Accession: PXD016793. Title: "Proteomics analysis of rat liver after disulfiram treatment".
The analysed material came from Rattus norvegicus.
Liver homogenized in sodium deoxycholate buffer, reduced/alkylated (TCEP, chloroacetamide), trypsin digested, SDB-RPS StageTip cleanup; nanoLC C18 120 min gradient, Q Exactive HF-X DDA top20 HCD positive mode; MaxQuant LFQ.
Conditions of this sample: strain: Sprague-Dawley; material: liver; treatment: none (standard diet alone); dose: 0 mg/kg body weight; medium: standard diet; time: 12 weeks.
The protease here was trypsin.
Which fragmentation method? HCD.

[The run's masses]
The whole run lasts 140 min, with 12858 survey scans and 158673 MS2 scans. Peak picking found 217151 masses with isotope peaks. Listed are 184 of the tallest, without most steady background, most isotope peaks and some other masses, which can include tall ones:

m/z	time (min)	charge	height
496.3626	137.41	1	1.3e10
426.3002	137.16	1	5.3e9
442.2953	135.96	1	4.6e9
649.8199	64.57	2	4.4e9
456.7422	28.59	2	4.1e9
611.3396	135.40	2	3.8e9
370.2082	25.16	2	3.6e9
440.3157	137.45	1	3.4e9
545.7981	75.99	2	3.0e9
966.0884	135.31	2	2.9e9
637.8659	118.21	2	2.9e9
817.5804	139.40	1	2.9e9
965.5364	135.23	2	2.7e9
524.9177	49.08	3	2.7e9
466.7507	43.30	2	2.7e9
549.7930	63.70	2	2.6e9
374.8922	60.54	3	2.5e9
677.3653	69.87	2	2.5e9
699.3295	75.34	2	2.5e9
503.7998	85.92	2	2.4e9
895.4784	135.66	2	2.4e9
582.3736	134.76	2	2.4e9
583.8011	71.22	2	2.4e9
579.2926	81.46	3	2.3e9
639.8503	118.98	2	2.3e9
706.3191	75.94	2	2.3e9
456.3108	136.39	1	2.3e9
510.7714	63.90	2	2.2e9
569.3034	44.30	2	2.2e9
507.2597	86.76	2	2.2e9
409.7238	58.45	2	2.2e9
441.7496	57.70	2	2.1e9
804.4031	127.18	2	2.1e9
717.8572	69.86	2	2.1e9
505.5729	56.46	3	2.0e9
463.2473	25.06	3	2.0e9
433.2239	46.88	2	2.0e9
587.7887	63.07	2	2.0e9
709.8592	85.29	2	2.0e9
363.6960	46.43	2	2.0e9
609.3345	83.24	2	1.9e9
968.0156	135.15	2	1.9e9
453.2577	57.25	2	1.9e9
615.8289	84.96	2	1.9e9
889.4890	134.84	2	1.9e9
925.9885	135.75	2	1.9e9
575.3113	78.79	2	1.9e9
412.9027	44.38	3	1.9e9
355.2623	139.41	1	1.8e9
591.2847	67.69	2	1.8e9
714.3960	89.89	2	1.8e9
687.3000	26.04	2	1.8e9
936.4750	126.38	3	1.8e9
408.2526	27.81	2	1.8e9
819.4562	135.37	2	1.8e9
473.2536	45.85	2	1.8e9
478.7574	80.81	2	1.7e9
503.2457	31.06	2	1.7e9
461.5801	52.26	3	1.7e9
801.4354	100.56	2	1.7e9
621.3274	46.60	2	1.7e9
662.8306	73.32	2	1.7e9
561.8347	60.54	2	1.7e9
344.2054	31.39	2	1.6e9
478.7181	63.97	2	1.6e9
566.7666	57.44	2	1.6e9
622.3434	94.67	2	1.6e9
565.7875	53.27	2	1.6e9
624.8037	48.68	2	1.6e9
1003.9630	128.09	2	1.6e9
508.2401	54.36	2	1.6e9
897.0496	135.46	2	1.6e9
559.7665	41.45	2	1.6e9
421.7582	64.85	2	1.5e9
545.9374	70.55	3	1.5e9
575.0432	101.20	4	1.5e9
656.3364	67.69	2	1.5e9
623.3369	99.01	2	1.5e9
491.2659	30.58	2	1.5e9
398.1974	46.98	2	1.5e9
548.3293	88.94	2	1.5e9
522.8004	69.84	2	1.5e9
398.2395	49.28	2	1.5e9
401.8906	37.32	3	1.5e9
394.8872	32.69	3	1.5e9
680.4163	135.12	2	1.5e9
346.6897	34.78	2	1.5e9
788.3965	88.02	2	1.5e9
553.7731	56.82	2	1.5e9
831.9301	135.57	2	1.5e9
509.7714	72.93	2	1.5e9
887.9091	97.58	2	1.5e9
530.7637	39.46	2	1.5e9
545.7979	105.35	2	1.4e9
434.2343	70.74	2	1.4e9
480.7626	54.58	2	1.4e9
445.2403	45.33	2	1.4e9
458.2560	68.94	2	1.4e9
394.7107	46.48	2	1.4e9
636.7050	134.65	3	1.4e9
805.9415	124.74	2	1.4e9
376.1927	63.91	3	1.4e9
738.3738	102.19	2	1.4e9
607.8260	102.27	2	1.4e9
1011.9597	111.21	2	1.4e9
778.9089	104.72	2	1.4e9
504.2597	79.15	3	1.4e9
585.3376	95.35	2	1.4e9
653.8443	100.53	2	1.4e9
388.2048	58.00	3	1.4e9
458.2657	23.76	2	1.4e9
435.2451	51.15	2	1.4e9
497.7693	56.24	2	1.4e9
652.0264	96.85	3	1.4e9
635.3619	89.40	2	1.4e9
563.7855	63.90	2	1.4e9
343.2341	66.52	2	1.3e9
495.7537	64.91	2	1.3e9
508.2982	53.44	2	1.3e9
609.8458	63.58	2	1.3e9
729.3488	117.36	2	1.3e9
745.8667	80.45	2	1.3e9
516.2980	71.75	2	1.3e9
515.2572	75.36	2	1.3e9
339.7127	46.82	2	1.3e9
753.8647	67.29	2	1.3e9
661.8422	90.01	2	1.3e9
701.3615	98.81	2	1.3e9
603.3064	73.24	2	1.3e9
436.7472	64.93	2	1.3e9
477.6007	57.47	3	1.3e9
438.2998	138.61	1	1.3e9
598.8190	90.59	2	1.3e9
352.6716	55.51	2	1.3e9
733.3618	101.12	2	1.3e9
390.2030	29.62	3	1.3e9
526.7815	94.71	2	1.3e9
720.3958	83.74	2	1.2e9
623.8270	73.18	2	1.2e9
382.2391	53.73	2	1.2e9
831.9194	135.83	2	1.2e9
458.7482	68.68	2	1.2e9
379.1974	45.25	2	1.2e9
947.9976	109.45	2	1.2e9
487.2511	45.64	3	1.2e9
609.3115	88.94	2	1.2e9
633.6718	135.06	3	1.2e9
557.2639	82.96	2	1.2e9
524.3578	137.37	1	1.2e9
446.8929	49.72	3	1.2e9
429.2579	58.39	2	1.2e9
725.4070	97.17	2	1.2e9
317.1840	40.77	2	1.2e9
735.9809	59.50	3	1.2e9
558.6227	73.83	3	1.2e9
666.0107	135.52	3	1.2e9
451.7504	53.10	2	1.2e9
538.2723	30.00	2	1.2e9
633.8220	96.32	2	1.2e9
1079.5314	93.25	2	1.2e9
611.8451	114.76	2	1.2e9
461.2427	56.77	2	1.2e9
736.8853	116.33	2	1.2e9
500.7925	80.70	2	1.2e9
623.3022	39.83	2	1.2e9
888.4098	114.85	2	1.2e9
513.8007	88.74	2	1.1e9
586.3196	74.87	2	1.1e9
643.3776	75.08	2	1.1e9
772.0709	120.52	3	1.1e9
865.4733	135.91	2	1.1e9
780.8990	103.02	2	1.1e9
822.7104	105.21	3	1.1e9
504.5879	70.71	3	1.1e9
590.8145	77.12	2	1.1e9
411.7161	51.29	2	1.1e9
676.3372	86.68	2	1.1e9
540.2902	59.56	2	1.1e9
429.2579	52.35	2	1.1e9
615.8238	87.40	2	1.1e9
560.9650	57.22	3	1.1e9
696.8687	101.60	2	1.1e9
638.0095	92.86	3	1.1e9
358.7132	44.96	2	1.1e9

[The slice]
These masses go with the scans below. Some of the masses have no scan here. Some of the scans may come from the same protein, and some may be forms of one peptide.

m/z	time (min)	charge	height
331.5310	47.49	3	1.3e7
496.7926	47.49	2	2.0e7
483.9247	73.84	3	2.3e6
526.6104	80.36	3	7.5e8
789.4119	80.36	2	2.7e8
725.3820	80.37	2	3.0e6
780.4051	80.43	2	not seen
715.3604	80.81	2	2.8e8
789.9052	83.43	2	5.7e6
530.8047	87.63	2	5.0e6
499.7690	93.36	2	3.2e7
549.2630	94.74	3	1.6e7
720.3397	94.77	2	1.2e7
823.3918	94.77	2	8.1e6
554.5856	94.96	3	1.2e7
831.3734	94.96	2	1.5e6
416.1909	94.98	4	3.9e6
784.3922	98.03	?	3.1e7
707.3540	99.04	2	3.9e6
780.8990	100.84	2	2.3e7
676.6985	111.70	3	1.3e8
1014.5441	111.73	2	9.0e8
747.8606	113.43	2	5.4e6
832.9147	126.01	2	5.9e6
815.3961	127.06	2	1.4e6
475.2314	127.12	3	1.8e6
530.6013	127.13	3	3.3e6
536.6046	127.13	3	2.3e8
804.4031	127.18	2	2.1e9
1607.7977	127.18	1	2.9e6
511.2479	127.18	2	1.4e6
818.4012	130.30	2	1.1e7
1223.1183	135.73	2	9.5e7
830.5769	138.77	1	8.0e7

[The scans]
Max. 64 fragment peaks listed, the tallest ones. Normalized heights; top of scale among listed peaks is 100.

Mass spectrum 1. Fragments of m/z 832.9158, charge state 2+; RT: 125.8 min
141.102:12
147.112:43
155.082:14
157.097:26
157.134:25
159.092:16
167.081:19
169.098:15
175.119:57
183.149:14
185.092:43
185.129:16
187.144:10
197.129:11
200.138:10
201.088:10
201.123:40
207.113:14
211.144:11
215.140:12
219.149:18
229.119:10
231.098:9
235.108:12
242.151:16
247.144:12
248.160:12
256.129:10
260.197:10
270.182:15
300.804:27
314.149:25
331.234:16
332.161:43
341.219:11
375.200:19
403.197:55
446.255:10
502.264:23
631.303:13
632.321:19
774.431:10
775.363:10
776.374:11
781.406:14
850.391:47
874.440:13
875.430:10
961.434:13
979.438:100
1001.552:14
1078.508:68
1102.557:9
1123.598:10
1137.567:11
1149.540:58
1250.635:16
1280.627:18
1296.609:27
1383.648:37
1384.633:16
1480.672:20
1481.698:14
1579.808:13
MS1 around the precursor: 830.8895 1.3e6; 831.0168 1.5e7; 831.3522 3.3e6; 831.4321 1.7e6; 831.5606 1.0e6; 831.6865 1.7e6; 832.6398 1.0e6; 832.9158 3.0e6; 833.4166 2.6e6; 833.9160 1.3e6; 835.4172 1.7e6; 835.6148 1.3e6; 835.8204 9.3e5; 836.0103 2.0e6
Identified fragments: 147.112: y1 +K; 260.197: y2 +L; 331.234: y3 +A; 446.255: y4 +D; 632.321: y5 +E[Carbamidomethyl]; 850.391: y7 +SM; 979.438: y8 +E; 1078.508: y9 +V; 1149.540: y10 +A; 1296.609: y11 +F; 1383.648: y12 +S; 1480.672: y13 +P; 776.374: y14²⁺ +A; 185.129: b2 +IA; 961.434: y8-H2O; 157.134: a2; 256.129: int. APS; 314.149: int. PSF-H2O; 332.161: int. PSF; 403.197: int. APSF; 502.264: int. PSFAV; 631.303: int. PSFAVE
Candidate peptides:
1) IAPSFAVESME[Carbamidomethyl]DALK	80%
2) IAPSFAVESMED[Carbamidomethyl]ALK	5%
Source protein: Carbamoyl-phosphate synthase [ammonia], mitochondrial (Cps1, P07756)

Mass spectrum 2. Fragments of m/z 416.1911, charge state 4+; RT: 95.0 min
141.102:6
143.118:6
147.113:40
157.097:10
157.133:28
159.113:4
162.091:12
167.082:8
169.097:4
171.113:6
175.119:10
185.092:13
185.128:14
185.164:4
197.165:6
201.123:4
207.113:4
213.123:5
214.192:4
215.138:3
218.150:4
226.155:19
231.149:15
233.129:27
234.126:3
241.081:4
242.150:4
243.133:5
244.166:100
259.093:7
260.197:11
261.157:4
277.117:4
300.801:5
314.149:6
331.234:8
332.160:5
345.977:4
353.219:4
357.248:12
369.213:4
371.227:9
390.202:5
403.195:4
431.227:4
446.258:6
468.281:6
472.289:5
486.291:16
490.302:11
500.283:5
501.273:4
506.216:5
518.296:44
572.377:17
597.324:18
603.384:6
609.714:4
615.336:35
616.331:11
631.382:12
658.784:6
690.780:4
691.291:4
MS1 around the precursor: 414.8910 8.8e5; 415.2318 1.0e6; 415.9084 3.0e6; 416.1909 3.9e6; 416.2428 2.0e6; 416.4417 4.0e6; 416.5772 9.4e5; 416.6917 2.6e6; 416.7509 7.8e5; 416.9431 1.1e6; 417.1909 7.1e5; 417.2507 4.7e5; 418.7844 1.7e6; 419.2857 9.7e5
Identified fragments: 147.113: y1 +K; 260.197: y2 +L; 331.234: y3 +A; 446.258: y4 +D; 690.780: y12²⁺; 185.128: b2 +IA; 369.213: b4 +PS; 658.784: y12-CH4SO²⁺; 157.133: a2
Candidate peptides:
1) IAPSFAVESM[Oxidation]EDALK and a calcium ion in place of two protons (+37.947 Da), position not fixed by the fragments	90%
Source protein: Carbamoyl-phosphate synthase [ammonia], mitochondrial (Cps1, P07756)

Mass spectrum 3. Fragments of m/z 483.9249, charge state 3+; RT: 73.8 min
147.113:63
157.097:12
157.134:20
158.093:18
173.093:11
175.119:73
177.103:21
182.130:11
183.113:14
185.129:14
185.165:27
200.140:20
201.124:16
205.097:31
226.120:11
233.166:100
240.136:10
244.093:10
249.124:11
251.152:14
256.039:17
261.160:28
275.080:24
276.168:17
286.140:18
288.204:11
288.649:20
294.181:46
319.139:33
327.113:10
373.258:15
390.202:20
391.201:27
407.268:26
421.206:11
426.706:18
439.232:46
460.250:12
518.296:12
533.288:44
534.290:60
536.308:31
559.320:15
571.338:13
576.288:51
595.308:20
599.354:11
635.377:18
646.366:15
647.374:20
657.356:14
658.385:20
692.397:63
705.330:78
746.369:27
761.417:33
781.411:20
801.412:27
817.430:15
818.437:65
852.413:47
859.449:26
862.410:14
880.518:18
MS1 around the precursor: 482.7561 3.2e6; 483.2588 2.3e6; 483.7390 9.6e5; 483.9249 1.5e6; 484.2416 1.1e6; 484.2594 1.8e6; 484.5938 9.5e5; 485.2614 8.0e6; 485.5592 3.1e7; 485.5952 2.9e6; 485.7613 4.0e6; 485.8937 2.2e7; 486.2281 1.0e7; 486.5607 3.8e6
Identified fragments: 147.113: y1 +K; 390.202: y3 +NE; 746.369: y6 +NEI; 859.449: y7 +L; 595.308: y10²⁺ +SDK; 261.160: b2 +LF; 818.437: b7; 801.412: b7-NH3; 233.166: a2
Candidate peptides:
1) LFSDKLNEINEK	99%
Source protein: Carbamoyl-phosphate synthase [ammonia], mitochondrial (Cps1, P07756)

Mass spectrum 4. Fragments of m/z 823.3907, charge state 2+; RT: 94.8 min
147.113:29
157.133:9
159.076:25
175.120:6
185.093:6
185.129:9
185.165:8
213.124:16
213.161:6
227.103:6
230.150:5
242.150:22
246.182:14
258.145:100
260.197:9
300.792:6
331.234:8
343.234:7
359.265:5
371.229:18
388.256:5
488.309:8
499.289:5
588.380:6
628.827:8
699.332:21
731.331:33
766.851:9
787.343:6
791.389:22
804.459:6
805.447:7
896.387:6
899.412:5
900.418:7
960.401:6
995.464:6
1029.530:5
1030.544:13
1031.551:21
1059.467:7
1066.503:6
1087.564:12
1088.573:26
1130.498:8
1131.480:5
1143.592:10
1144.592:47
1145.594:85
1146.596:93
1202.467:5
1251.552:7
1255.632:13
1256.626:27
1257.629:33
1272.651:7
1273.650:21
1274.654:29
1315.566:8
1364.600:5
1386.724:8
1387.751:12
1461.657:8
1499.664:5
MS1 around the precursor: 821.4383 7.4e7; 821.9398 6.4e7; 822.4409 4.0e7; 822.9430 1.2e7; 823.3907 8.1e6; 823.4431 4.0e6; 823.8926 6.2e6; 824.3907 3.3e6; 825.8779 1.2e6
Against scan 2, the neutral mass is about 15.97 Da lighter. The peaks in common include scan 2's b2, y1, y2 and y3.
Identified fragments: 147.113: y1 +K; 260.197: y2 +L; 331.234: y3 +A; 960.401: y8; 1059.467: y9 +V; 1130.498: y10 +A; 1364.600: y12 +SF; 1461.657: y13 +P; 731.331: y13²⁺; 766.851: y14²⁺ +A; 185.129: b2 +IA; 1315.566: b12; 1499.664: b14 +AL; 995.464: y9-CH4SO; 1066.503: y10-CH4SO; 699.332: y13-CH4SO²⁺; 1251.552: b12-CH4SO; 157.133: a2; 791.389: parent-CH4SO²⁺
Candidate peptides:
1) IAPSFAVESM[Oxidation]EDALK with a sodium ion in place of a proton (+21.982 Da) (unlocalised)	90%
Source protein: Carbamoyl-phosphate synthase [ammonia], mitochondrial (Cps1, P07756)

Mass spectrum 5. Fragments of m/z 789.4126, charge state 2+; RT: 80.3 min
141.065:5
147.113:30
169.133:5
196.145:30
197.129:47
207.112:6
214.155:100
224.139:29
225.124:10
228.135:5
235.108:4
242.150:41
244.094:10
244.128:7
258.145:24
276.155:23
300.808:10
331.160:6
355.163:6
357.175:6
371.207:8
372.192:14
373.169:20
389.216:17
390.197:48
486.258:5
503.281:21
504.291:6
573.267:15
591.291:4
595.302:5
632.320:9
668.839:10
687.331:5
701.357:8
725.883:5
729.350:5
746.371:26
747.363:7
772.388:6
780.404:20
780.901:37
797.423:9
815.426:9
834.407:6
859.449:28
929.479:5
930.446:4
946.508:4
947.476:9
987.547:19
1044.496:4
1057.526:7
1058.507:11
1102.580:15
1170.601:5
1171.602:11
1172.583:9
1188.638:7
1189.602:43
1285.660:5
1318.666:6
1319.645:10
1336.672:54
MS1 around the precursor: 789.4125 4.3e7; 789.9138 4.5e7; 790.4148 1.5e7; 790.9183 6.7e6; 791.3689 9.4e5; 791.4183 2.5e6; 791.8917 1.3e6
Against scan 3, this peptide measures about 128.06 Da heavier. The peaks in common include scan 3's y1, y3, y6, y7 and y10²⁺. Shifted by that mass: scan 3's b2 to 389.216 (b3 here), b7 to 946.508 (b8 here).
Identified fragments: 147.113: y1 +K; 276.155: y2 +E; 390.197: y3 +N; 503.281: y4 +I; 632.320: y5 +E; 746.371: y6 +N; 859.449: y7 +L; 987.547: y8 +K; 1102.580: y9 +D; 1189.602: y10 +S; 595.302: y10²⁺; 1336.672: y11 +F; 668.839: y11²⁺; 242.150: b2 +QL; 389.216: b3 +F; 946.508: b8; 1188.638: b10 +EI; 258.145: y2-H2O; 373.169: y3-NH3; 486.258: y4-NH3; 729.350: y6-NH3; 1172.583: y10-NH3; 1318.666: y11-H2O; 1319.645: y11-NH3; 224.139: b2-H2O; 225.124: b2-NH3; 371.207: b3-H2O; 372.192: b3-NH3; 573.267: b5-H2O; 701.357: b6-H2O; 815.426: b7-NH3; 929.479: b8-NH3; 1057.526: b9-H2O; 1058.507: b9-NH3; 1170.601: b10-H2O; 1171.602: b10-NH3; 214.155: a2; 780.404: parent-H2O²⁺; 780.901: parent-NH3²⁺; 207.112: int. FS-CO; 228.135: int. LN; 235.108: int. FS; 244.094: int. NE; 244.128: int. DK; 331.160: int. SDK; 357.175: int. LNE
Candidate peptides:
1) QLFSDKLNEINEK	99%
Source protein: Carbamoyl-phosphate synthase [ammonia], mitochondrial (Cps1, P07756)

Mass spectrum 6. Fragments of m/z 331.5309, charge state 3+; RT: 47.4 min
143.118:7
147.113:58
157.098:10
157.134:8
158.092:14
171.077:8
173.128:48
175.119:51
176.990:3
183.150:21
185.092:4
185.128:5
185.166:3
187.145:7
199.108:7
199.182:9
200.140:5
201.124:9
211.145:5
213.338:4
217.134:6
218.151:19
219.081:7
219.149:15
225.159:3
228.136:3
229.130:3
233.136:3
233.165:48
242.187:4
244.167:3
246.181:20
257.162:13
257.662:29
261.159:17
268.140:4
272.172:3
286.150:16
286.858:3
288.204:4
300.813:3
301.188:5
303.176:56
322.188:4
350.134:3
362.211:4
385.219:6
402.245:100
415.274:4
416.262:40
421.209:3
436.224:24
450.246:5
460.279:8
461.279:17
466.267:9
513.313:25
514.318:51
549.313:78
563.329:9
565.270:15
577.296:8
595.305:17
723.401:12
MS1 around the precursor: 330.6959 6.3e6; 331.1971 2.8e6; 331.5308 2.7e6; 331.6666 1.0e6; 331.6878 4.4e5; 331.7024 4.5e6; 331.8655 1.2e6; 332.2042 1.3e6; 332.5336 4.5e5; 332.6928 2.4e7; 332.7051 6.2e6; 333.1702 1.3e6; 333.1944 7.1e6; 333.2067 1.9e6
Identified fragments: 147.113: y1 +K; 246.181: y2 +V; 466.267: y4 +YG; 595.305: y5 +E; 723.401: y6 +K; 362.211: y6²⁺; 157.098: b2 +GV; 577.296: y5-H2O; 242.187: a3
Candidate peptides:
1) GVLKEYGVK	90%
Source protein: Carbamoyl-phosphate synthase [ammonia], mitochondrial (Cps1, P07756)

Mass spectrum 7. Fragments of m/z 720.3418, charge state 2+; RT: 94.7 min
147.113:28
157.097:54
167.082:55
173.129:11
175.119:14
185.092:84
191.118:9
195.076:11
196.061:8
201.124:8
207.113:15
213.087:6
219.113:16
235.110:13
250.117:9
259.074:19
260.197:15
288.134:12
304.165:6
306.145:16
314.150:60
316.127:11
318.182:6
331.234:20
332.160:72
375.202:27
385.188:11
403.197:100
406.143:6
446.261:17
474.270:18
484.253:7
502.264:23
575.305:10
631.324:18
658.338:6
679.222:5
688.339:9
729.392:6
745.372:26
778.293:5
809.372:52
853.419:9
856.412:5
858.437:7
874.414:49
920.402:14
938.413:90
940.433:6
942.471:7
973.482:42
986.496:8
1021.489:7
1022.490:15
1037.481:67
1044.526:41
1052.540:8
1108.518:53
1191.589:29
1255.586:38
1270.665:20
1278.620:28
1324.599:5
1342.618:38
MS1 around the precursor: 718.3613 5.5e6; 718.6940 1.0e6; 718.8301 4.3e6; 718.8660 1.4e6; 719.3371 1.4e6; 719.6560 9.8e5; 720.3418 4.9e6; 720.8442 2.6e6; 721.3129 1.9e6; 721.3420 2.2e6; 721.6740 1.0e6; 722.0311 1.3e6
Relative to scan 4, this peptide measures about 206.10 Da lighter. The two peak together, so the shorter may have broken off the longer in the ion source. Recurring here: that scan's y1, y2 and y3. Moved by the same mass: that scan's y13 to 1255.586 (y11 here).
Identified fragments: 147.113: y1 +K; 260.197: y2 +L; 331.234: y3 +A; 446.261: y4 +D; 575.305: y5 +E; 809.372: y7 +SM[Oxidation]; 938.413: y8 +E; 1037.481: y9 +V; 1108.518: y10 +A; 1255.586: y11 +F; 1342.618: y12 +S; 185.092: b2 +PS; 332.160: b3 +F; 403.197: b4 +A; 502.264: b5 +V; 658.338: y6-CH4SO; 745.372: y7-CH4SO; 874.414: y8-CH4SO; 920.402: y8-H2O; 973.482: y9-CH4SO; 1044.526: y10-CH4SO; 1191.589: y11-CH4SO; 1278.620: y12-CH4SO; 1324.599: y12-H2O; 167.082: b2-H2O; 314.150: b3-H2O; 385.188: b4-H2O; 484.253: b5-H2O; 157.097: a2; 304.165: a3; 375.202: a4; 474.270: a5; 688.339: parent-CH4SO²⁺; 191.118: int. FA-CO; 207.113: int. SF-CO; 219.113: int. FA; 235.110: int. SF; 288.134: int. SFA-H2O; 306.145: int. SFA; 318.182: int. FAV
Candidate peptides:
1) PSFAVESM[Oxidation]EDALK	99%
Source protein: Carbamoyl-phosphate synthase [ammonia], mitochondrial (Cps1, P07756)

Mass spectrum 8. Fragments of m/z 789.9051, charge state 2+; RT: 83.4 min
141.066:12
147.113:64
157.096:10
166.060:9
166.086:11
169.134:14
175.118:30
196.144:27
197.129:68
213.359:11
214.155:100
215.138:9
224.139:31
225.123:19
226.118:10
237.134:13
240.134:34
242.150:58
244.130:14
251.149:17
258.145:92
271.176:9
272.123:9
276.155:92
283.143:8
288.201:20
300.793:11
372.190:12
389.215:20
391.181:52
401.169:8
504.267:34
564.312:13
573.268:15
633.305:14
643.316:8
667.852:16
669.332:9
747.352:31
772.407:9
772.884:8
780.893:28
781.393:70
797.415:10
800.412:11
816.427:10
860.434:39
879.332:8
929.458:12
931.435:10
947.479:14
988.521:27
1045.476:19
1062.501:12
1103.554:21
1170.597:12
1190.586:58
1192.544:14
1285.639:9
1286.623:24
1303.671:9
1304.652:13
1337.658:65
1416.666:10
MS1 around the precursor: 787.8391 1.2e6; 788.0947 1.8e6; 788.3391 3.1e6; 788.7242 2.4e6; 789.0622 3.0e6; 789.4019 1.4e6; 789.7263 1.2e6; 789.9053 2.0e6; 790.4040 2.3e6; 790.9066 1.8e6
Relative to scan 5, the neutral mass is about 0.98 Da heavier. The peaks in common include scan 5's b2, b3, y1 and y2. Moved by the same mass: that scan's y3 to 391.181, y4 to 504.267, y5 to 633.305, y6 to 747.352, y7 to 860.434.
Identified fragments: 147.113: y1 +K; 276.155: y2 +E; 391.181: y3 +N[Deamidated]; 504.267: y4 +I; 633.305: y5 +E; 747.352: y6 +N; 860.434: y7 +L; 988.521: y8 +K; 1103.554: y9 +D; 1190.586: y10 +S; 1337.658: y11 +F; 669.332: y11²⁺; 242.150: b2 +QL; 389.215: b3 +F; 258.145: y2-H2O; 224.139: b2-H2O; 225.123: b2-NH3; 372.190: b3-NH3; 573.268: b5-H2O; 929.458: b8-NH3; 1170.597: b10-H2O; 1285.639: b11-H2O; 1286.623: b11-NH3; 643.316: b11-H2O²⁺; 214.155: a2; 780.893: parent-H2O²⁺; 781.393: parent-NH3²⁺; 244.130: int. DK
Candidate peptides:
1) QLFSDKLNEIN[Deamidated]EK	99%
Source protein: Carbamoyl-phosphate synthase [ammonia], mitochondrial (Cps1, P07756)

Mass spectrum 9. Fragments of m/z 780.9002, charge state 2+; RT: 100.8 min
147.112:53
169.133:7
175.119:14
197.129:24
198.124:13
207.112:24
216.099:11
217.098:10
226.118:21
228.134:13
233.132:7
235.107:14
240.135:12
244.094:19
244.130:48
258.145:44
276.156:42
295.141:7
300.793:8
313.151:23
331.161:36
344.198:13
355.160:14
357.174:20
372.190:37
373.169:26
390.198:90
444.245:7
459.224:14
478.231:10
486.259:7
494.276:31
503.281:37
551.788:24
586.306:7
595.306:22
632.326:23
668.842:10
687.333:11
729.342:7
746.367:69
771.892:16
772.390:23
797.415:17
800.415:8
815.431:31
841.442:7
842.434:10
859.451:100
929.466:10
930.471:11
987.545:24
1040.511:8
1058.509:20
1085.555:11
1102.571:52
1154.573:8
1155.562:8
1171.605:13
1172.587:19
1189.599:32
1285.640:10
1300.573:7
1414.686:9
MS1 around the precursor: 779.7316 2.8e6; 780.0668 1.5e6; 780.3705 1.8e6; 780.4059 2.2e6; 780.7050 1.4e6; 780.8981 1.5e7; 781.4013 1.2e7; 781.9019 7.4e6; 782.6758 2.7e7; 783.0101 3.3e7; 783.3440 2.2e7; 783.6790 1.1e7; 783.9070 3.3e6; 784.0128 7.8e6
Relative to scan 5, this peptide measures about 17.02 Da lighter. The peaks in common include that scan's y5, y6, y7, y8, y9, y10, y10²⁺ and y11²⁺. Shifted by that mass: scan 5's b3 to 372.190, b8 to 929.466, b10 to 1171.605.
Identified fragments: 147.112: y1 +K; 276.156: y2 +E; 390.198: y3 +N; 503.281: y4 +I; 632.326: y5 +E; 746.367: y6 +N; 859.451: y7 +L; 987.545: y8 +K; 494.276: y8²⁺; 1102.571: y9 +D; 551.788: y9²⁺; 1189.599: y10 +S; 595.306: y10²⁺; 668.842: y11²⁺ +F; 372.190: b3 +[Gln->pyro-Glu]-QLF; 459.224: b4 +S; 815.431: b7 +DKL; 929.466: b8 +N; 1058.509: b9 +E; 1171.605: b10 +I; 586.306: b10²⁺; 1285.640: b11 +N; 1414.686: b12 +E; 258.145: y2-H2O; 373.169: y3-NH3; 486.259: y4-NH3; 729.342: y6-NH3; 841.442: y7-H2O; 842.434: y7-NH3; 1085.555: y9-NH3; 1172.587: y10-NH3; 207.112: b2-H2O; 355.160: b3-NH3; 797.415: b7-H2O; 1040.511: b9-H2O; 1154.573: b10-NH3; 197.129: a2; 344.198: a3; 771.892: parent-H2O²⁺; 772.390: parent-NH3²⁺; 216.099: int. NE-CO; 217.098: int. FS-H2O; 228.134: int. LN; 235.107: int. FS; 244.094: int. NE; 244.130: int. DK; 313.151: int. SDK-H2O; 331.161: int. SDK; 357.174: int. LNE; 444.245: int. SDKL; 478.231: int. FSDK; 930.471: b8 M+1
Candidate peptides:
1) [Gln->pyro-Glu]-QLFSDKLNEINEK	99%
Source protein: Carbamoyl-phosphate synthase [ammonia], mitochondrial (Cps1, P07756)

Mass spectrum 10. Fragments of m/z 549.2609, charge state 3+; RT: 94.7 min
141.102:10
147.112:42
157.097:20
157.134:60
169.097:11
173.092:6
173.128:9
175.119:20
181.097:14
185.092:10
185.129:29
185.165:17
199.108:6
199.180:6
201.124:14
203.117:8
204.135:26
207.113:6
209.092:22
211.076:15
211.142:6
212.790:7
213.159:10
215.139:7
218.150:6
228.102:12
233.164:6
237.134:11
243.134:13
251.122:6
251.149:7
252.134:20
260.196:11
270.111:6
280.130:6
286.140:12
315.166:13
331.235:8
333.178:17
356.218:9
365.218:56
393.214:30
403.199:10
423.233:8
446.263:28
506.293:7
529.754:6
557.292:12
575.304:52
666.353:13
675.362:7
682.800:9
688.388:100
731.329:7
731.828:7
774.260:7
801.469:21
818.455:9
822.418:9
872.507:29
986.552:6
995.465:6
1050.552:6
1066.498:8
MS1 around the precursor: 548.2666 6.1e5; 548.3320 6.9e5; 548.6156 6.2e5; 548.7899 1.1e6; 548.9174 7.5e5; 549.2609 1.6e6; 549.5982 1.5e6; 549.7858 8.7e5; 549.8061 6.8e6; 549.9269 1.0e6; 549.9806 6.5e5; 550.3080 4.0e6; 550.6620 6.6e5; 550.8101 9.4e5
Same neutral mass as scan 4, at another charge and at about the same time. Recurring here: scan 4's b2, y1, y2, y3 and y13²⁺.
Identified fragments: 147.112: y1 +K; 260.196: y2 +L; 331.235: y3 +A; 446.263: y4 +D; 575.304: y5 +E; 682.800: y12²⁺; 731.329: y13²⁺ +P; 185.129: b2 +IA; 557.292: y5-H2O; 995.465: y9-CH4SO; 1066.498: y10-CH4SO; 157.134: a2; 403.199: int. APSF; 731.828: y13²⁺ M+1
Candidate peptides:
1) IAPSFAVESM[Oxidation]EDALK, carrying a sodium ion in place of a proton (+21.982 Da) at an undetermined site	85%
Source protein: Carbamoyl-phosphate synthase [ammonia], mitochondrial (Cps1, P07756)

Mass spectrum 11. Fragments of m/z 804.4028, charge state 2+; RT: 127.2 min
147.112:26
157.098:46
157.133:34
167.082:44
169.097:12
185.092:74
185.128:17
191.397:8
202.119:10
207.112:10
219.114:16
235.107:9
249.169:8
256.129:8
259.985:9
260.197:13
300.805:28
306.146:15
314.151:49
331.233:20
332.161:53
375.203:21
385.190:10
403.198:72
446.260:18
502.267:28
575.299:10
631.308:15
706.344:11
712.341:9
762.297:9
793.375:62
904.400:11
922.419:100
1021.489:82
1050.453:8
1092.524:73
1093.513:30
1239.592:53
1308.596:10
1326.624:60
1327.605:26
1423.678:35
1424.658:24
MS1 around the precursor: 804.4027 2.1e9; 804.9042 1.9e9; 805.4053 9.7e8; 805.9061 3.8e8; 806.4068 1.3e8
Relative to scan 10, this peptide measures about 37.97 Da lighter. The peaks in common include that scan's b2, y1, y2, y3, y4 and y5. Moved by the same mass, divided by the ion's charge: scan 10's y13²⁺ to 712.341.
Identified fragments: 147.112: y1 +K; 260.197: y2 +L; 331.233: y3 +A; 446.260: y4 +D; 575.299: y5 +E; 706.344: y6 +M; 793.375: y7 +S; 922.419: y8 +E; 1021.489: y9 +V; 1092.524: y10 +A; 1239.592: y11 +F; 1326.624: y12 +S; 1423.678: y13 +P; 712.341: y13²⁺; 185.128: b2 +IA; 904.400: y8-H2O; 157.133: a2; 157.098: int. PS-CO; 167.082: int. PS-H2O; 169.097: int. AP; 185.092: int. PS; 207.112: int. SF-CO; 219.114: int. FA; 235.107: int. SF; 256.129: int. APS; 306.146: int. SFA; 314.151: int. PSF-H2O; 332.161: int. PSF; 403.198: int. APSF; 502.267: int. PSFAV; 631.308: int. PSFAVE
Candidate peptides:
1) IAPSFAVESMEDALK	99%
Source protein: Carbamoyl-phosphate synthase [ammonia], mitochondrial (Cps1, P07756)

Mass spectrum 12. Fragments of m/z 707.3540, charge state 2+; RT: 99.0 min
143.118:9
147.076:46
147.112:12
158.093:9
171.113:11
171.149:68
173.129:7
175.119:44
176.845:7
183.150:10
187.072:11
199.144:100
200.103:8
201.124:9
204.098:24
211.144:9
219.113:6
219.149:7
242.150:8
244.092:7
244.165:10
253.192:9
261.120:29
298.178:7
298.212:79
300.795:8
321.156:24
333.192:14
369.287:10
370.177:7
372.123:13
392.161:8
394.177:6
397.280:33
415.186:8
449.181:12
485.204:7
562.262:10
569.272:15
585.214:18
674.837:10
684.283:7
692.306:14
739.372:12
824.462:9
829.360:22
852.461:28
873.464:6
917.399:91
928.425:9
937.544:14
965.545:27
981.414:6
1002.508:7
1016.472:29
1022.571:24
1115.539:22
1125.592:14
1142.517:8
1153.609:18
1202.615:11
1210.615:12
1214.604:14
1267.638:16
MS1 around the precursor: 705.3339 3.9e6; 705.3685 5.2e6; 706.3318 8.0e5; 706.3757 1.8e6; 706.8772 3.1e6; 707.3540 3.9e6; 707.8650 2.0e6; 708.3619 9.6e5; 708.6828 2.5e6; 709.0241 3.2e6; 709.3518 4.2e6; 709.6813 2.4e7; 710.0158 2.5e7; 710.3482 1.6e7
Identified fragments: 147.076: y1 +Q; 204.098: y2 +G; 261.120: y3 +G; 392.161: y4 +M; 449.181: y5 +G; 562.262: y6 +L; 569.272: b5; 739.372: b7 +GL; 852.461: b8 +I; 965.545: b9 +L; 1022.571: b10 +G; 1153.609: b11 +M; 1210.615: b12 +G; 1267.638: b13 +G; 187.072: y2-NH3; 244.092: y3-NH3; 824.462: a8; 937.544: a9; 397.280: int. GLIL
Candidate peptides:
1) AERPDGLILGMGGQ	90%
Source protein: Carbamoyl-phosphate synthase [ammonia], mitochondrial (Cps1, P07756)

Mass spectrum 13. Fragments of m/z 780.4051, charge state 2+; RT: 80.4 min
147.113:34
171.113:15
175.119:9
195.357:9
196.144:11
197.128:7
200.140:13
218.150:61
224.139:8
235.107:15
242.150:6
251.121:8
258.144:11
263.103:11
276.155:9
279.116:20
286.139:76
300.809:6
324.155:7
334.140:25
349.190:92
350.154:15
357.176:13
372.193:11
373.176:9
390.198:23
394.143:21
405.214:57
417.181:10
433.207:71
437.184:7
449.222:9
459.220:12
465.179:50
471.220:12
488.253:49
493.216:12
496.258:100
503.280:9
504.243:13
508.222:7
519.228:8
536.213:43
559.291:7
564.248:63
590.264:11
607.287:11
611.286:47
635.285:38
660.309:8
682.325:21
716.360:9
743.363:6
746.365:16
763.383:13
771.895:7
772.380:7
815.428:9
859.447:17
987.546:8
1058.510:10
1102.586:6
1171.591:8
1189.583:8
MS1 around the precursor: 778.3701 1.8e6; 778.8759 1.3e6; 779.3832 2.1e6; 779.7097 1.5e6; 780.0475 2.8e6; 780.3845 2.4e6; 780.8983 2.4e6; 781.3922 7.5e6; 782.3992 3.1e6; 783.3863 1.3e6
Identified fragments: 147.113: y1 +K; 276.155: y2 +E; 390.198: y3 +N; 503.280: y4 +I; 746.365: y6 +NE; 859.447: y7 +L; 987.546: y8 +K; 1171.591: y10 +SD[Dehydrated]; 242.150: b2 +QL; 258.144: y2-H2O; 373.176: y3-NH3; 224.139: b2-H2O; 372.193: b3-NH3; 459.220: b4-NH3; 771.895: parent-NH3²⁺
Candidate peptides:
1) QLFSD[Dehydrated]KLNEINEK	35%
2) QLFS[Dehydrated]DKLNEINEK	5%
Source protein: Carbamoyl-phosphate synthase [ammonia], mitochondrial (Cps1, P07756), if the peptide is right

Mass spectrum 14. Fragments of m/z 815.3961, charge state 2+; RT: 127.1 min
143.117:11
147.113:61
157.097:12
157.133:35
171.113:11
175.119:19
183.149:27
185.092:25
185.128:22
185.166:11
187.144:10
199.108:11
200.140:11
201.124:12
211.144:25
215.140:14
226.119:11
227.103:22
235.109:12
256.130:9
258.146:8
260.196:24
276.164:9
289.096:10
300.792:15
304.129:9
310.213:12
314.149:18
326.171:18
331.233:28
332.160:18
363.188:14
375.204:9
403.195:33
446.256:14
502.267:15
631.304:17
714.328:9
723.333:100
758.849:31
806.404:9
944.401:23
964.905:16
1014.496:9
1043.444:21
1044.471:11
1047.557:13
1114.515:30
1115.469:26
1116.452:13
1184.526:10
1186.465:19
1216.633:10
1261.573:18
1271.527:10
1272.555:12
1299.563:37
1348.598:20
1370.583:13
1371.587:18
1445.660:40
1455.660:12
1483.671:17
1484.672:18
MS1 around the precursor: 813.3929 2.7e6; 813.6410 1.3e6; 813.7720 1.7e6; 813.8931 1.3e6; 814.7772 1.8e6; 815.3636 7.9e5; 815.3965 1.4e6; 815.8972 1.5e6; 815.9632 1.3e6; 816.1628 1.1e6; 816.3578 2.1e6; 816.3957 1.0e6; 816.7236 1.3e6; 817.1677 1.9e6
Against scan 10, the neutral mass is about 15.98 Da lighter. The peaks in common include that scan's b2, y1, y2, y3 and y4. Shifted by that mass, divided by the ion's charge: scan 10's y13²⁺ to 723.333.
Identified fragments: 147.113: y1 +K; 260.196: y2 +L; 331.233: y3 +A; 446.256: y4 +D; 944.401: y8; 1114.515: y10 +AV; 1261.573: y11 +F; 1348.598: y12 +S; 1445.660: y13 +P; 723.333: y13²⁺; 758.849: y14²⁺ +A; 185.128: b2 +IA; 1184.526: b11; 1299.563: b12 +D; 1370.583: b13 +A; 1483.671: b14 +L; 714.328: y13-H2O²⁺; 157.133: a2; 143.117: int. AV-CO; 157.097: int. PS-CO; 171.113: int. AV; 185.092: int. PS; 235.109: int. SF; 256.130: int. APS; 314.149: int. PSF-H2O; 332.160: int. PSF; 403.195: int. APSF; 502.267: int. PSFAV; 1371.587: b13 M+1; 1484.672: b14 M+1
Candidate peptides:
1) IAPSFAVESMEDALK + a sodium ion in place of a proton (+21.982 Da) (site open)	90%
Source protein: Carbamoyl-phosphate synthase [ammonia], mitochondrial (Cps1, P07756)

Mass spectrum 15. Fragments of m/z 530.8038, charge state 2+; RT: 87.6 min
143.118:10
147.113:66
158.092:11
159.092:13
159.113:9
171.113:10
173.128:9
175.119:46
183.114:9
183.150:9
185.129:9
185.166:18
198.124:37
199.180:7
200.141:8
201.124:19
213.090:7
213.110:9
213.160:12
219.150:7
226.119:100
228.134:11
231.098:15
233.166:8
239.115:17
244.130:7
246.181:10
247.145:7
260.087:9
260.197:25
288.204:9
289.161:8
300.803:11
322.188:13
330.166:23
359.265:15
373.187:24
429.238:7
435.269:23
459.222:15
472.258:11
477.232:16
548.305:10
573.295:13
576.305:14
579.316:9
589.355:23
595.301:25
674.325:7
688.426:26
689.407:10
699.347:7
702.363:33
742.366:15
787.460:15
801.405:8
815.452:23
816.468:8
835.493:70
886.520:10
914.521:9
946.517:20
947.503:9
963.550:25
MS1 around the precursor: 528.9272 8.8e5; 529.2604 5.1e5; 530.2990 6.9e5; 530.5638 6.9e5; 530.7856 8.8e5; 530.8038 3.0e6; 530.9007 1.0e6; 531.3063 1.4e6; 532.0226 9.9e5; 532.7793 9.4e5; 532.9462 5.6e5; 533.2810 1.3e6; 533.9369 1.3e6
Identified fragments: 147.113: y1 +K; 260.197: y2 +I; 359.265: y3 +V; 589.355: y5 +TE; 688.426: y6 +V; 835.493: y7 +F; 963.550: y8 +Q; 226.119: b2 +PQ; 373.187: b3 +F; 472.258: b4 +V; 946.517: y8-NH3; 198.124: a2; 173.128: int. VT-CO; 183.114: int. VT-H2O; 185.166: int. VI-CO; 201.124: int. VT; 213.160: int. VI; 219.150: int. FV-CO; 231.098: int. TE; 247.145: int. FV; 330.166: int. VTE; 477.232: int. FVTE
Candidate peptides:
1) PQFVTEVIK	99%
Source protein: Carbamoyl-phosphate synthase [ammonia], mitochondrial (Cps1, P07756)

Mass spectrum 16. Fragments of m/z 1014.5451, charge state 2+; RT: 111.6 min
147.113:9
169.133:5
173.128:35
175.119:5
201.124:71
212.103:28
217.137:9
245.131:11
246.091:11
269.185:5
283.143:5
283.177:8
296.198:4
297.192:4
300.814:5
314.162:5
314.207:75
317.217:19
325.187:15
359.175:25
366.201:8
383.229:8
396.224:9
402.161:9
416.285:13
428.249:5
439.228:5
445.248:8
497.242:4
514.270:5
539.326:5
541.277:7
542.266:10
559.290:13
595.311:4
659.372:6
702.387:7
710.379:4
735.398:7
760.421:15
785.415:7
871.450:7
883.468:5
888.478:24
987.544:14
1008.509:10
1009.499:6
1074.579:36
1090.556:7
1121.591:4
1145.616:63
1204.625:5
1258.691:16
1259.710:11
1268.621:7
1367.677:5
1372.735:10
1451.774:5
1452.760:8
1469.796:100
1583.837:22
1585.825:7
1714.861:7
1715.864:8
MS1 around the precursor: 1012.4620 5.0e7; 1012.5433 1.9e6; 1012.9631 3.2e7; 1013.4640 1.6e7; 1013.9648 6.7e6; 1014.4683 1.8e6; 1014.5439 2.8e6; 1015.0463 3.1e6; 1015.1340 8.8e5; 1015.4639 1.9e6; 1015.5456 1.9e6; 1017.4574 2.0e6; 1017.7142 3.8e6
Identified fragments: 147.113: y1 +K; 317.217: y3 +GL; 416.285: y4 +V; 659.372: y6 +NE; 760.421: y7 +T; 888.478: y8 +Q; 987.544: y9 +V; 1074.579: y10 +S; 1145.616: y11 +A; 1258.691: y12 +I; 1372.735: y13 +N; 1469.796: y14 +P; 735.398: y14²⁺; 1583.837: y15 +N; 1714.861: y16 +M; 201.124: b2 +TV; 314.207: b3 +L; 445.248: b4 +M; 559.290: b5 +N; 883.468: b8 +PNI; 871.450: y8-NH3; 1451.774: y14-H2O; 1452.760: y14-NH3; 296.198: b3-H2O; 541.277: b5-H2O; 542.266: b5-NH3; 173.128: a2; 212.103: int. NP; 217.137: int. LM-CO; 245.131: int. LM; 246.091: int. MN; 325.187: int. PNI; 359.175: int. LMN; 396.224: int. PNIA; 439.228: int. NPNI; 1715.864: y16 M+1
Candidate peptides:
1) TVLMNPNIASVQTNEVGLK	99%
Source protein: Carbamoyl-phosphate synthase [ammonia], mitochondrial (Cps1, P07756)

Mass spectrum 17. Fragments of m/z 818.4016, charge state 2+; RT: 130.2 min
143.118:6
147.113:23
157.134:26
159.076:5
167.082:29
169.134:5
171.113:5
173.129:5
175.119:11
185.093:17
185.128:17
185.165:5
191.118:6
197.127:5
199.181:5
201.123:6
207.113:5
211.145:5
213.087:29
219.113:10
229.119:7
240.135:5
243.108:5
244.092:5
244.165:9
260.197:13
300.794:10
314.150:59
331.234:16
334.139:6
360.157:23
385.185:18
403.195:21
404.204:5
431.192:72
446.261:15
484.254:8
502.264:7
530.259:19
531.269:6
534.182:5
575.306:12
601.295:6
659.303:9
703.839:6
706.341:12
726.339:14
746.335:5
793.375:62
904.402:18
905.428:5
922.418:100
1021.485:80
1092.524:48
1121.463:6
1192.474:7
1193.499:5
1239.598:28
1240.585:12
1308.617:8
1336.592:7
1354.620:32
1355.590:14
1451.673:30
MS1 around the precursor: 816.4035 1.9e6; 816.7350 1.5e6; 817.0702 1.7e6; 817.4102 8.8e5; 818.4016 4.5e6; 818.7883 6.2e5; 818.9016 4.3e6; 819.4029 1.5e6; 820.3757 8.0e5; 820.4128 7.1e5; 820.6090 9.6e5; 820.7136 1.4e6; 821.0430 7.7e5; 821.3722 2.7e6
Compared with scan 11, the neutral mass is about 28.00 Da heavier. Shared peaks include scan 11's y4, y5, y6, y7, y8, y9, y10 and y11. Shifted by that mass, divided by the ion's charge: that scan's y12 to 1354.620, y13 to 1451.673, y13²⁺ to 726.339.
Identified fragments: 147.113: y1 +K; 260.197: y2 +L; 331.234: y3 +A; 446.261: y4 +D; 575.306: y5 +E; 706.341: y6 +M; 793.375: y7 +S; 922.418: y8 +E; 1021.485: y9 +V; 1092.524: y10 +A; 1239.598: y11 +F; 1354.620: y12 +S[Formyl]; 1451.673: y13 +P; 726.339: y13²⁺; 185.128: b2 +IA; 904.402: y8-H2O; 157.134: a2; 143.118: int. AV-CO; 171.113: int. AV; 185.093: int. PS[Formyl]-CO; 191.118: int. FA-CO; 201.123: int. VE-CO; 213.087: int. PS[Formyl]; 219.113: int. FA; 229.119: int. VE; 334.139: int. S[Formyl]FA; 360.157: int. PS[Formyl]F; 431.192: int. APS[Formyl]F; 530.259: int. PS[Formyl]FAV; 659.303: int. PS[Formyl]FAVE
Candidate peptides:
1) IAPS[Formyl]FAVESMEDALK	90%
Source protein: Carbamoyl-phosphate synthase [ammonia], mitochondrial (Cps1, P07756)

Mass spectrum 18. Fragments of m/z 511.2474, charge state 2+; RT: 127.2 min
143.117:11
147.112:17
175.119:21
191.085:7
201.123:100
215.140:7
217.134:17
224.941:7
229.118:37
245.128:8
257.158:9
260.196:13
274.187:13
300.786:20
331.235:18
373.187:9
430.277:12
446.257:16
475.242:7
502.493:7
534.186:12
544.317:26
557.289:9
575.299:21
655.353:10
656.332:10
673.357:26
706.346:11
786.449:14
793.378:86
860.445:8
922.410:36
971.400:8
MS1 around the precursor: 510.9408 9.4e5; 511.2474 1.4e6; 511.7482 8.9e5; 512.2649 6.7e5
Against scan 11, the neutral mass is about 586.31 Da lighter. The two peak together, so the shorter may have broken off the longer in the ion source. Shared peaks include scan 11's y1, y2, y3, y4, y5, y6, y7 and y8.
Identified fragments: 147.112: y1 +K; 260.196: y2 +L; 331.235: y3 +A; 446.257: y4 +D; 575.299: y5 +E; 706.346: y6 +M; 793.378: y7 +S; 922.410: y8 +E; 229.118: b2 +VE; 557.289: y5-H2O; 201.123: a2
Candidate peptides:
1) VESMEDALK	99%
Source protein: Carbamoyl-phosphate synthase [ammonia], mitochondrial (Cps1, P07756)

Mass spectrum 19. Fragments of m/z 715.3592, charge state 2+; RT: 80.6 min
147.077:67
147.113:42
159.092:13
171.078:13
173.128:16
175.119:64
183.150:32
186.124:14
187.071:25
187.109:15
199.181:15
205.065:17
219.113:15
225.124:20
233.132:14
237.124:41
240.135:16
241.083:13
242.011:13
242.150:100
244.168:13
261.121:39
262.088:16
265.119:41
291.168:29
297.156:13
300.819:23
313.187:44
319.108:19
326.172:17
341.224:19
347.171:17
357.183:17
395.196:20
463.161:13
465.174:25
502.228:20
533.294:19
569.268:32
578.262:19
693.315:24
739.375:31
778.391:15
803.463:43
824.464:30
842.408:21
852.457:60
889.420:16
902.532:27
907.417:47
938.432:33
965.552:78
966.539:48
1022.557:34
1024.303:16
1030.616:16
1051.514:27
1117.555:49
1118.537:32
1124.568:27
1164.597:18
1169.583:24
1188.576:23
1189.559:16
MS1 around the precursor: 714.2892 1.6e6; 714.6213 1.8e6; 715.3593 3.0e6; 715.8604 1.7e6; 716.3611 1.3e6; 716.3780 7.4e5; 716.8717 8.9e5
Relative to scan 12, this peptide measures about 16.01 Da heavier. Shared peaks include scan 12's b5, b7, b8, b9, b10, y1 and y3. Moved by the same mass: that scan's y6 to 578.262.
Identified fragments: 147.077: y1 +Q; 261.121: y3 +GG; 465.174: y5 +GM[Oxidation]; 578.262: y6 +L; 357.183: b3 +AER; 569.268: b5 +PD; 739.375: b7 +GL; 852.457: b8 +I; 965.552: b9 +L; 1022.557: b10 +G; 1169.583: b11 +M[Oxidation]; 187.071: y2-NH3; 824.464: a8; 262.088: int. GM[Oxidation]G; 319.108: int. GM[Oxidation]GG
Candidate peptides:
1) AERPDGLILGM[Oxidation]GGQ	99%
Source protein: Carbamoyl-phosphate synthase [ammonia], mitochondrial (Cps1, P07756)

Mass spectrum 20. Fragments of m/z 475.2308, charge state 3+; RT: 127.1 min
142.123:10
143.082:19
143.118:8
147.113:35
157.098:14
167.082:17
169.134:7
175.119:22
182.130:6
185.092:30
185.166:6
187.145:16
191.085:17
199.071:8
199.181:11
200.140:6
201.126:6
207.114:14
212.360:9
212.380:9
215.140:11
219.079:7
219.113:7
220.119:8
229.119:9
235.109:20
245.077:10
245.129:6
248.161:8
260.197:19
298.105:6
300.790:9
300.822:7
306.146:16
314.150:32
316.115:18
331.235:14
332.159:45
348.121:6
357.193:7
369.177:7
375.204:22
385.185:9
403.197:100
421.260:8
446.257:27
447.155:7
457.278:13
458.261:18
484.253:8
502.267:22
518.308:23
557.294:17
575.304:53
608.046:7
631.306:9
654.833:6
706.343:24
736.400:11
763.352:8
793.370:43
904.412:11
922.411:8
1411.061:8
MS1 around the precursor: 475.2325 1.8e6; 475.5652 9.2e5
Compared with scan 7, this peptide measures about 16.00 Da lighter. The peaks in common include that scan's b3, b4, b5, y1, y2, y3, y4 and y5. Shifted by that mass: scan 7's y7 to 793.370, y8 to 922.411.
Identified fragments: 147.113: y1 +K; 260.197: y2 +L; 331.235: y3 +A; 446.257: y4 +D; 575.304: y5 +E; 706.343: y6 +M; 793.370: y7 +S; 922.411: y8 +E; 185.092: b2 +PS; 332.159: b3 +F; 403.197: b4 +A; 502.267: b5 +V; 631.306: b6 +E; 557.294: y5-H2O; 904.412: y8-H2O; 167.082: b2-H2O; 314.150: b3-H2O; 385.185: b4-H2O; 484.253: b5-H2O; 157.098: a2; 375.204: a4; 191.085: int. SM-CO; 207.114: int. SF-CO; 219.079: int. SM; 219.113: int. FA; 229.119: int. VE; 235.109: int. SF; 245.077: int. ED; 298.105: int. EDA-H2O; 306.146: int. SFA; 316.115: int. EDA; 348.121: int. ESM; 447.155: int. MEDA
Candidate peptides:
1) PSFAVESMEDALK	99%
Source protein: Carbamoyl-phosphate synthase [ammonia], mitochondrial (Cps1, P07756)

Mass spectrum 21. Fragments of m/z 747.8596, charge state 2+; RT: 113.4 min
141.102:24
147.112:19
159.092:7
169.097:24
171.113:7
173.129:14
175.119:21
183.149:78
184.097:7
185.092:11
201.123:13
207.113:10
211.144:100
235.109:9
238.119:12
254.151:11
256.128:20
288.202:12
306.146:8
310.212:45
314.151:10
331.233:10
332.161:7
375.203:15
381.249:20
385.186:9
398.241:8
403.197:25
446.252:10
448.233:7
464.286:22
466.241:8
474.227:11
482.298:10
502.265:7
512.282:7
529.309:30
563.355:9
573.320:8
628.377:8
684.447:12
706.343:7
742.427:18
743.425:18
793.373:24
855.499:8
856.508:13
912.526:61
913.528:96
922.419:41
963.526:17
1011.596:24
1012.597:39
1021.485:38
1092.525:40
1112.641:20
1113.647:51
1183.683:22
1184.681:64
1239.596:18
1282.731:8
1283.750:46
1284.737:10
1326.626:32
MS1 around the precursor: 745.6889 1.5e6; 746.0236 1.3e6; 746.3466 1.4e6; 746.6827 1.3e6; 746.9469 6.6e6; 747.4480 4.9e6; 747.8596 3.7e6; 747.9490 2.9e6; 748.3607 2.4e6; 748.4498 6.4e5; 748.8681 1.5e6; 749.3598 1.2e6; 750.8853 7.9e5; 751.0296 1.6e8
Relative to scan 20, the neutral mass is about 71.03 Da heavier. Recurring here: that scan's y1, y3, y6, y7 and y8. Shifted by that mass: that scan's b2 to 256.128 (b3 here), b3 to 403.197 (b4 here), b4 to 474.227 (b5 here).
Identified fragments: 147.112: y1 +K; 331.233: y3 +AL; 706.343: y6 +MED; 793.373: y7 +S; 922.419: y8 +E; 1021.485: y9 +V; 1092.525: y10 +A; 1239.596: y11 +F; 1326.626: y12 +S; 169.097: b2 +AP; 256.128: b3 +S; 403.197: b4 +F; 474.227: b5 +A; 238.119: b3-H2O; 385.186: b4-H2O; 141.102: a2; 375.203: a4; 306.146: int. SFA; 314.151: int. PSF-H2O; 332.161: int. PSF; 502.265: int. PSFAV
Candidate peptides:
1) APSFAVESMEDALK	99%
Source protein: Carbamoyl-phosphate synthase [ammonia], mitochondrial (Cps1, P07756)

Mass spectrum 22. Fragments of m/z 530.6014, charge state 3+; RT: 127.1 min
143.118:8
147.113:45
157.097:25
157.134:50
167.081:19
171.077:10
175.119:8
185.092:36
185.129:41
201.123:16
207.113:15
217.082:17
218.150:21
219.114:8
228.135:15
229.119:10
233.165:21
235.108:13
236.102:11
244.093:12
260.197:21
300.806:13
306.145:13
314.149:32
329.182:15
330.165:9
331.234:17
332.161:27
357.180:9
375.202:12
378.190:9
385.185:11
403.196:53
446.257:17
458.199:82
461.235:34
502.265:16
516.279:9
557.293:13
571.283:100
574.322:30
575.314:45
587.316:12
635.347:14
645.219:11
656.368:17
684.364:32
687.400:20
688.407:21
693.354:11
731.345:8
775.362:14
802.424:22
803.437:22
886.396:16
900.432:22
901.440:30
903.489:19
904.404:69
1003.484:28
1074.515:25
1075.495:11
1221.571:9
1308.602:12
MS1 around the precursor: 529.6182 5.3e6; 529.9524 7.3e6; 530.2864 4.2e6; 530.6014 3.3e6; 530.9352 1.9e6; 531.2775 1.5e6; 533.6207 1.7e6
Identified fragments: 147.113: y1 +K; 260.197: y2 +L; 331.234: y3 +A; 446.257: y4 +D; 557.293: y5 +E[Dehydrated]; 775.362: y7 +SM; 904.404: y8 +E; 1003.484: y9 +V; 1074.515: y10 +A; 1221.571: y11 +F; 1308.602: y12 +S; 185.129: b2 +IA; 516.279: b5 +PSF; 587.316: b6 +A; 886.396: y8-H2O; 157.134: a2; 306.145: int. SFA; 314.149: int. PSF-H2O; 332.161: int. PSF; 403.196: int. APSF; 502.265: int. PSFAV
Candidate peptides:
1) IAPSFAVESME[Dehydrated]DALK	50%
2) IAPSFAVES[Dehydrated]MEDALK	25%
3) IAPSFAVESMED[Dehydrated]ALK	10%
Source protein: Carbamoyl-phosphate synthase [ammonia], mitochondrial (Cps1, P07756)

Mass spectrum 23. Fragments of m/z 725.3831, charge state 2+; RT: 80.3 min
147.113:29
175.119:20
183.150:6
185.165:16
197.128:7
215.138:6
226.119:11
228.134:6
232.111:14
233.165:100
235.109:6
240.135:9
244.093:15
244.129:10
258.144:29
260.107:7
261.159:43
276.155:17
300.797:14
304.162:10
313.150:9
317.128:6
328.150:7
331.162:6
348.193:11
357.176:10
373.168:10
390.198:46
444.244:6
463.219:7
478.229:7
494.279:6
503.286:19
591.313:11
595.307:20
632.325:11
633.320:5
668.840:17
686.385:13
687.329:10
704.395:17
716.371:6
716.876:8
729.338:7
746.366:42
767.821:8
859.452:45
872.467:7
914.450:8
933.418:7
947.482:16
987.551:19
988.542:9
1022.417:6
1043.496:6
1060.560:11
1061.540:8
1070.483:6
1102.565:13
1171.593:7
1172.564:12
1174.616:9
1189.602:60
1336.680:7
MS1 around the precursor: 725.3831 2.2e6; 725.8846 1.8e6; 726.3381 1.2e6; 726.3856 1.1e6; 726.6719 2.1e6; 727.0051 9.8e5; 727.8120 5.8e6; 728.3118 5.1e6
The same neutral mass as scan 3, at another charge, but 6 min later. Recurring here: that scan's b2, y1, y3, y6, y7 and y10²⁺.
Identified fragments: 147.113: y1 +K; 276.155: y2 +E; 390.198: y3 +N; 503.286: y4 +I; 632.325: y5 +E; 746.366: y6 +N; 859.452: y7 +L; 987.551: y8 +K; 494.279: y8²⁺; 1102.565: y9 +D; 1189.602: y10 +S; 595.307: y10²⁺; 1336.680: y11 +F; 668.840: y11²⁺; 261.159: b2 +LF; 348.193: b3 +S; 463.219: b4 +D; 591.313: b5 +K; 704.395: b6 +L; 947.482: b8 +NE; 1060.560: b9 +I; 1174.616: b10 +N; 258.144: y2-H2O; 373.168: y3-NH3; 729.338: y6-NH3; 1171.593: y10-H2O; 1172.564: y10-NH3; 686.385: b6-H2O; 233.165: a2; 716.371: parent-H2O²⁺; 716.876: parent-NH3²⁺; 228.134: int. LN; 235.109: int. FS; 244.093: int. NE; 244.129: int. DK; 313.150: int. SDK-H2O; 331.162: int. SDK; 357.176: int. LNE; 444.244: int. SDKL; 478.229: int. FSDK
Candidate peptides:
1) LFSDKLNEINEK	99%
Source protein: Carbamoyl-phosphate synthase [ammonia], mitochondrial (Cps1, P07756)

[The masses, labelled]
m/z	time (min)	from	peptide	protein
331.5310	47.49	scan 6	GVLKEYGVK	Cps1
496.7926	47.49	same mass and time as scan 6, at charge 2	GVLKEYGVK	Cps1
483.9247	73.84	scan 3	LFSDKLNEINEK	Cps1
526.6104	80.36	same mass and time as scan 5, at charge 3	QLFSDKLNEINEK	Cps1
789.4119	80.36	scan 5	QLFSDKLNEINEK	Cps1
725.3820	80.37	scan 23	LFSDKLNEINEK	Cps1
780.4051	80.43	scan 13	QLFSD[Dehydrated]KLNEINEK (only a guess)	Cps1, if the peptide is right
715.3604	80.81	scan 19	AERPDGLILGM[Oxidation]GGQ	Cps1
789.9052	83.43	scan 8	QLFSDKLNEIN[Deamidated]EK	Cps1
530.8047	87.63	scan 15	PQFVTEVIK	Cps1
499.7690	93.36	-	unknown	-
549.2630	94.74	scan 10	IAPSFAVESM[Oxidation]EDALK with a sodium ion in place of a proton (+21.982 Da); the site is not settled	Cps1
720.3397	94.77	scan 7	PSFAVESM[Oxidation]EDALK	Cps1
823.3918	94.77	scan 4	IAPSFAVESM[Oxidation]EDALK + a sodium ion in place of a proton (+21.982 Da) (site open)	Cps1
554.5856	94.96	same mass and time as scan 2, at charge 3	IAPSFAVESM[Oxidation]EDALK + a calcium ion in place of two protons (+37.947 Da) (site open)	Cps1
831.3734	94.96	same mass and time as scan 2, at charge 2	IAPSFAVESM[Oxidation]EDALK + a calcium ion in place of two protons (+37.947 Da) (site open)	Cps1
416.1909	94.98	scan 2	IAPSFAVESM[Oxidation]EDALK plus a calcium ion in place of two protons (+37.947 Da), site not determined	Cps1
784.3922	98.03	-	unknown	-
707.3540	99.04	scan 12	AERPDGLILGMGGQ	Cps1
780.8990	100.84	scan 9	[Gln->pyro-Glu]-QLFSDKLNEINEK	Cps1
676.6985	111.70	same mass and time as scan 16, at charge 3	TVLMNPNIASVQTNEVGLK	Cps1
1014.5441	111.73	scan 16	TVLMNPNIASVQTNEVGLK	Cps1
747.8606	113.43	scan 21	APSFAVESMEDALK	Cps1
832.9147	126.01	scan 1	IAPSFAVESME[Carbamidomethyl]DALK (site uncertain)	Cps1
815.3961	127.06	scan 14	IAPSFAVESMEDALK + a sodium ion in place of a proton (+21.982 Da) (site open)	Cps1
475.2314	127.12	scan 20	PSFAVESMEDALK	Cps1
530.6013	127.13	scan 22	IAPSFAVESME[Dehydrated]DALK (site uncertain)	Cps1
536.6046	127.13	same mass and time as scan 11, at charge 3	IAPSFAVESMEDALK	Cps1
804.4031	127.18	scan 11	IAPSFAVESMEDALK	Cps1
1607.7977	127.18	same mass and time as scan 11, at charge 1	IAPSFAVESMEDALK	Cps1
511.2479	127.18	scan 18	VESMEDALK	Cps1
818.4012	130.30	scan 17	IAPS[Formyl]FAVESMEDALK	Cps1
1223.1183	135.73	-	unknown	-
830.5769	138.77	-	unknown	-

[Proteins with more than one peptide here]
- Scans 1, 2, 3, 4, 5, 6, 7, 8, 9, 10, 11, 12, 14, 15, 16, 17, 18, 19, 20, 21, 22 and 23: 10 peptides of Carbamoyl-phosphate synthase [ammonia], mitochondrial (Cps1, P07756). These scans cover residues 459-477, 489-511, 524-532 and 548-575 of its 1500 residues. Scan 13 may belong here too.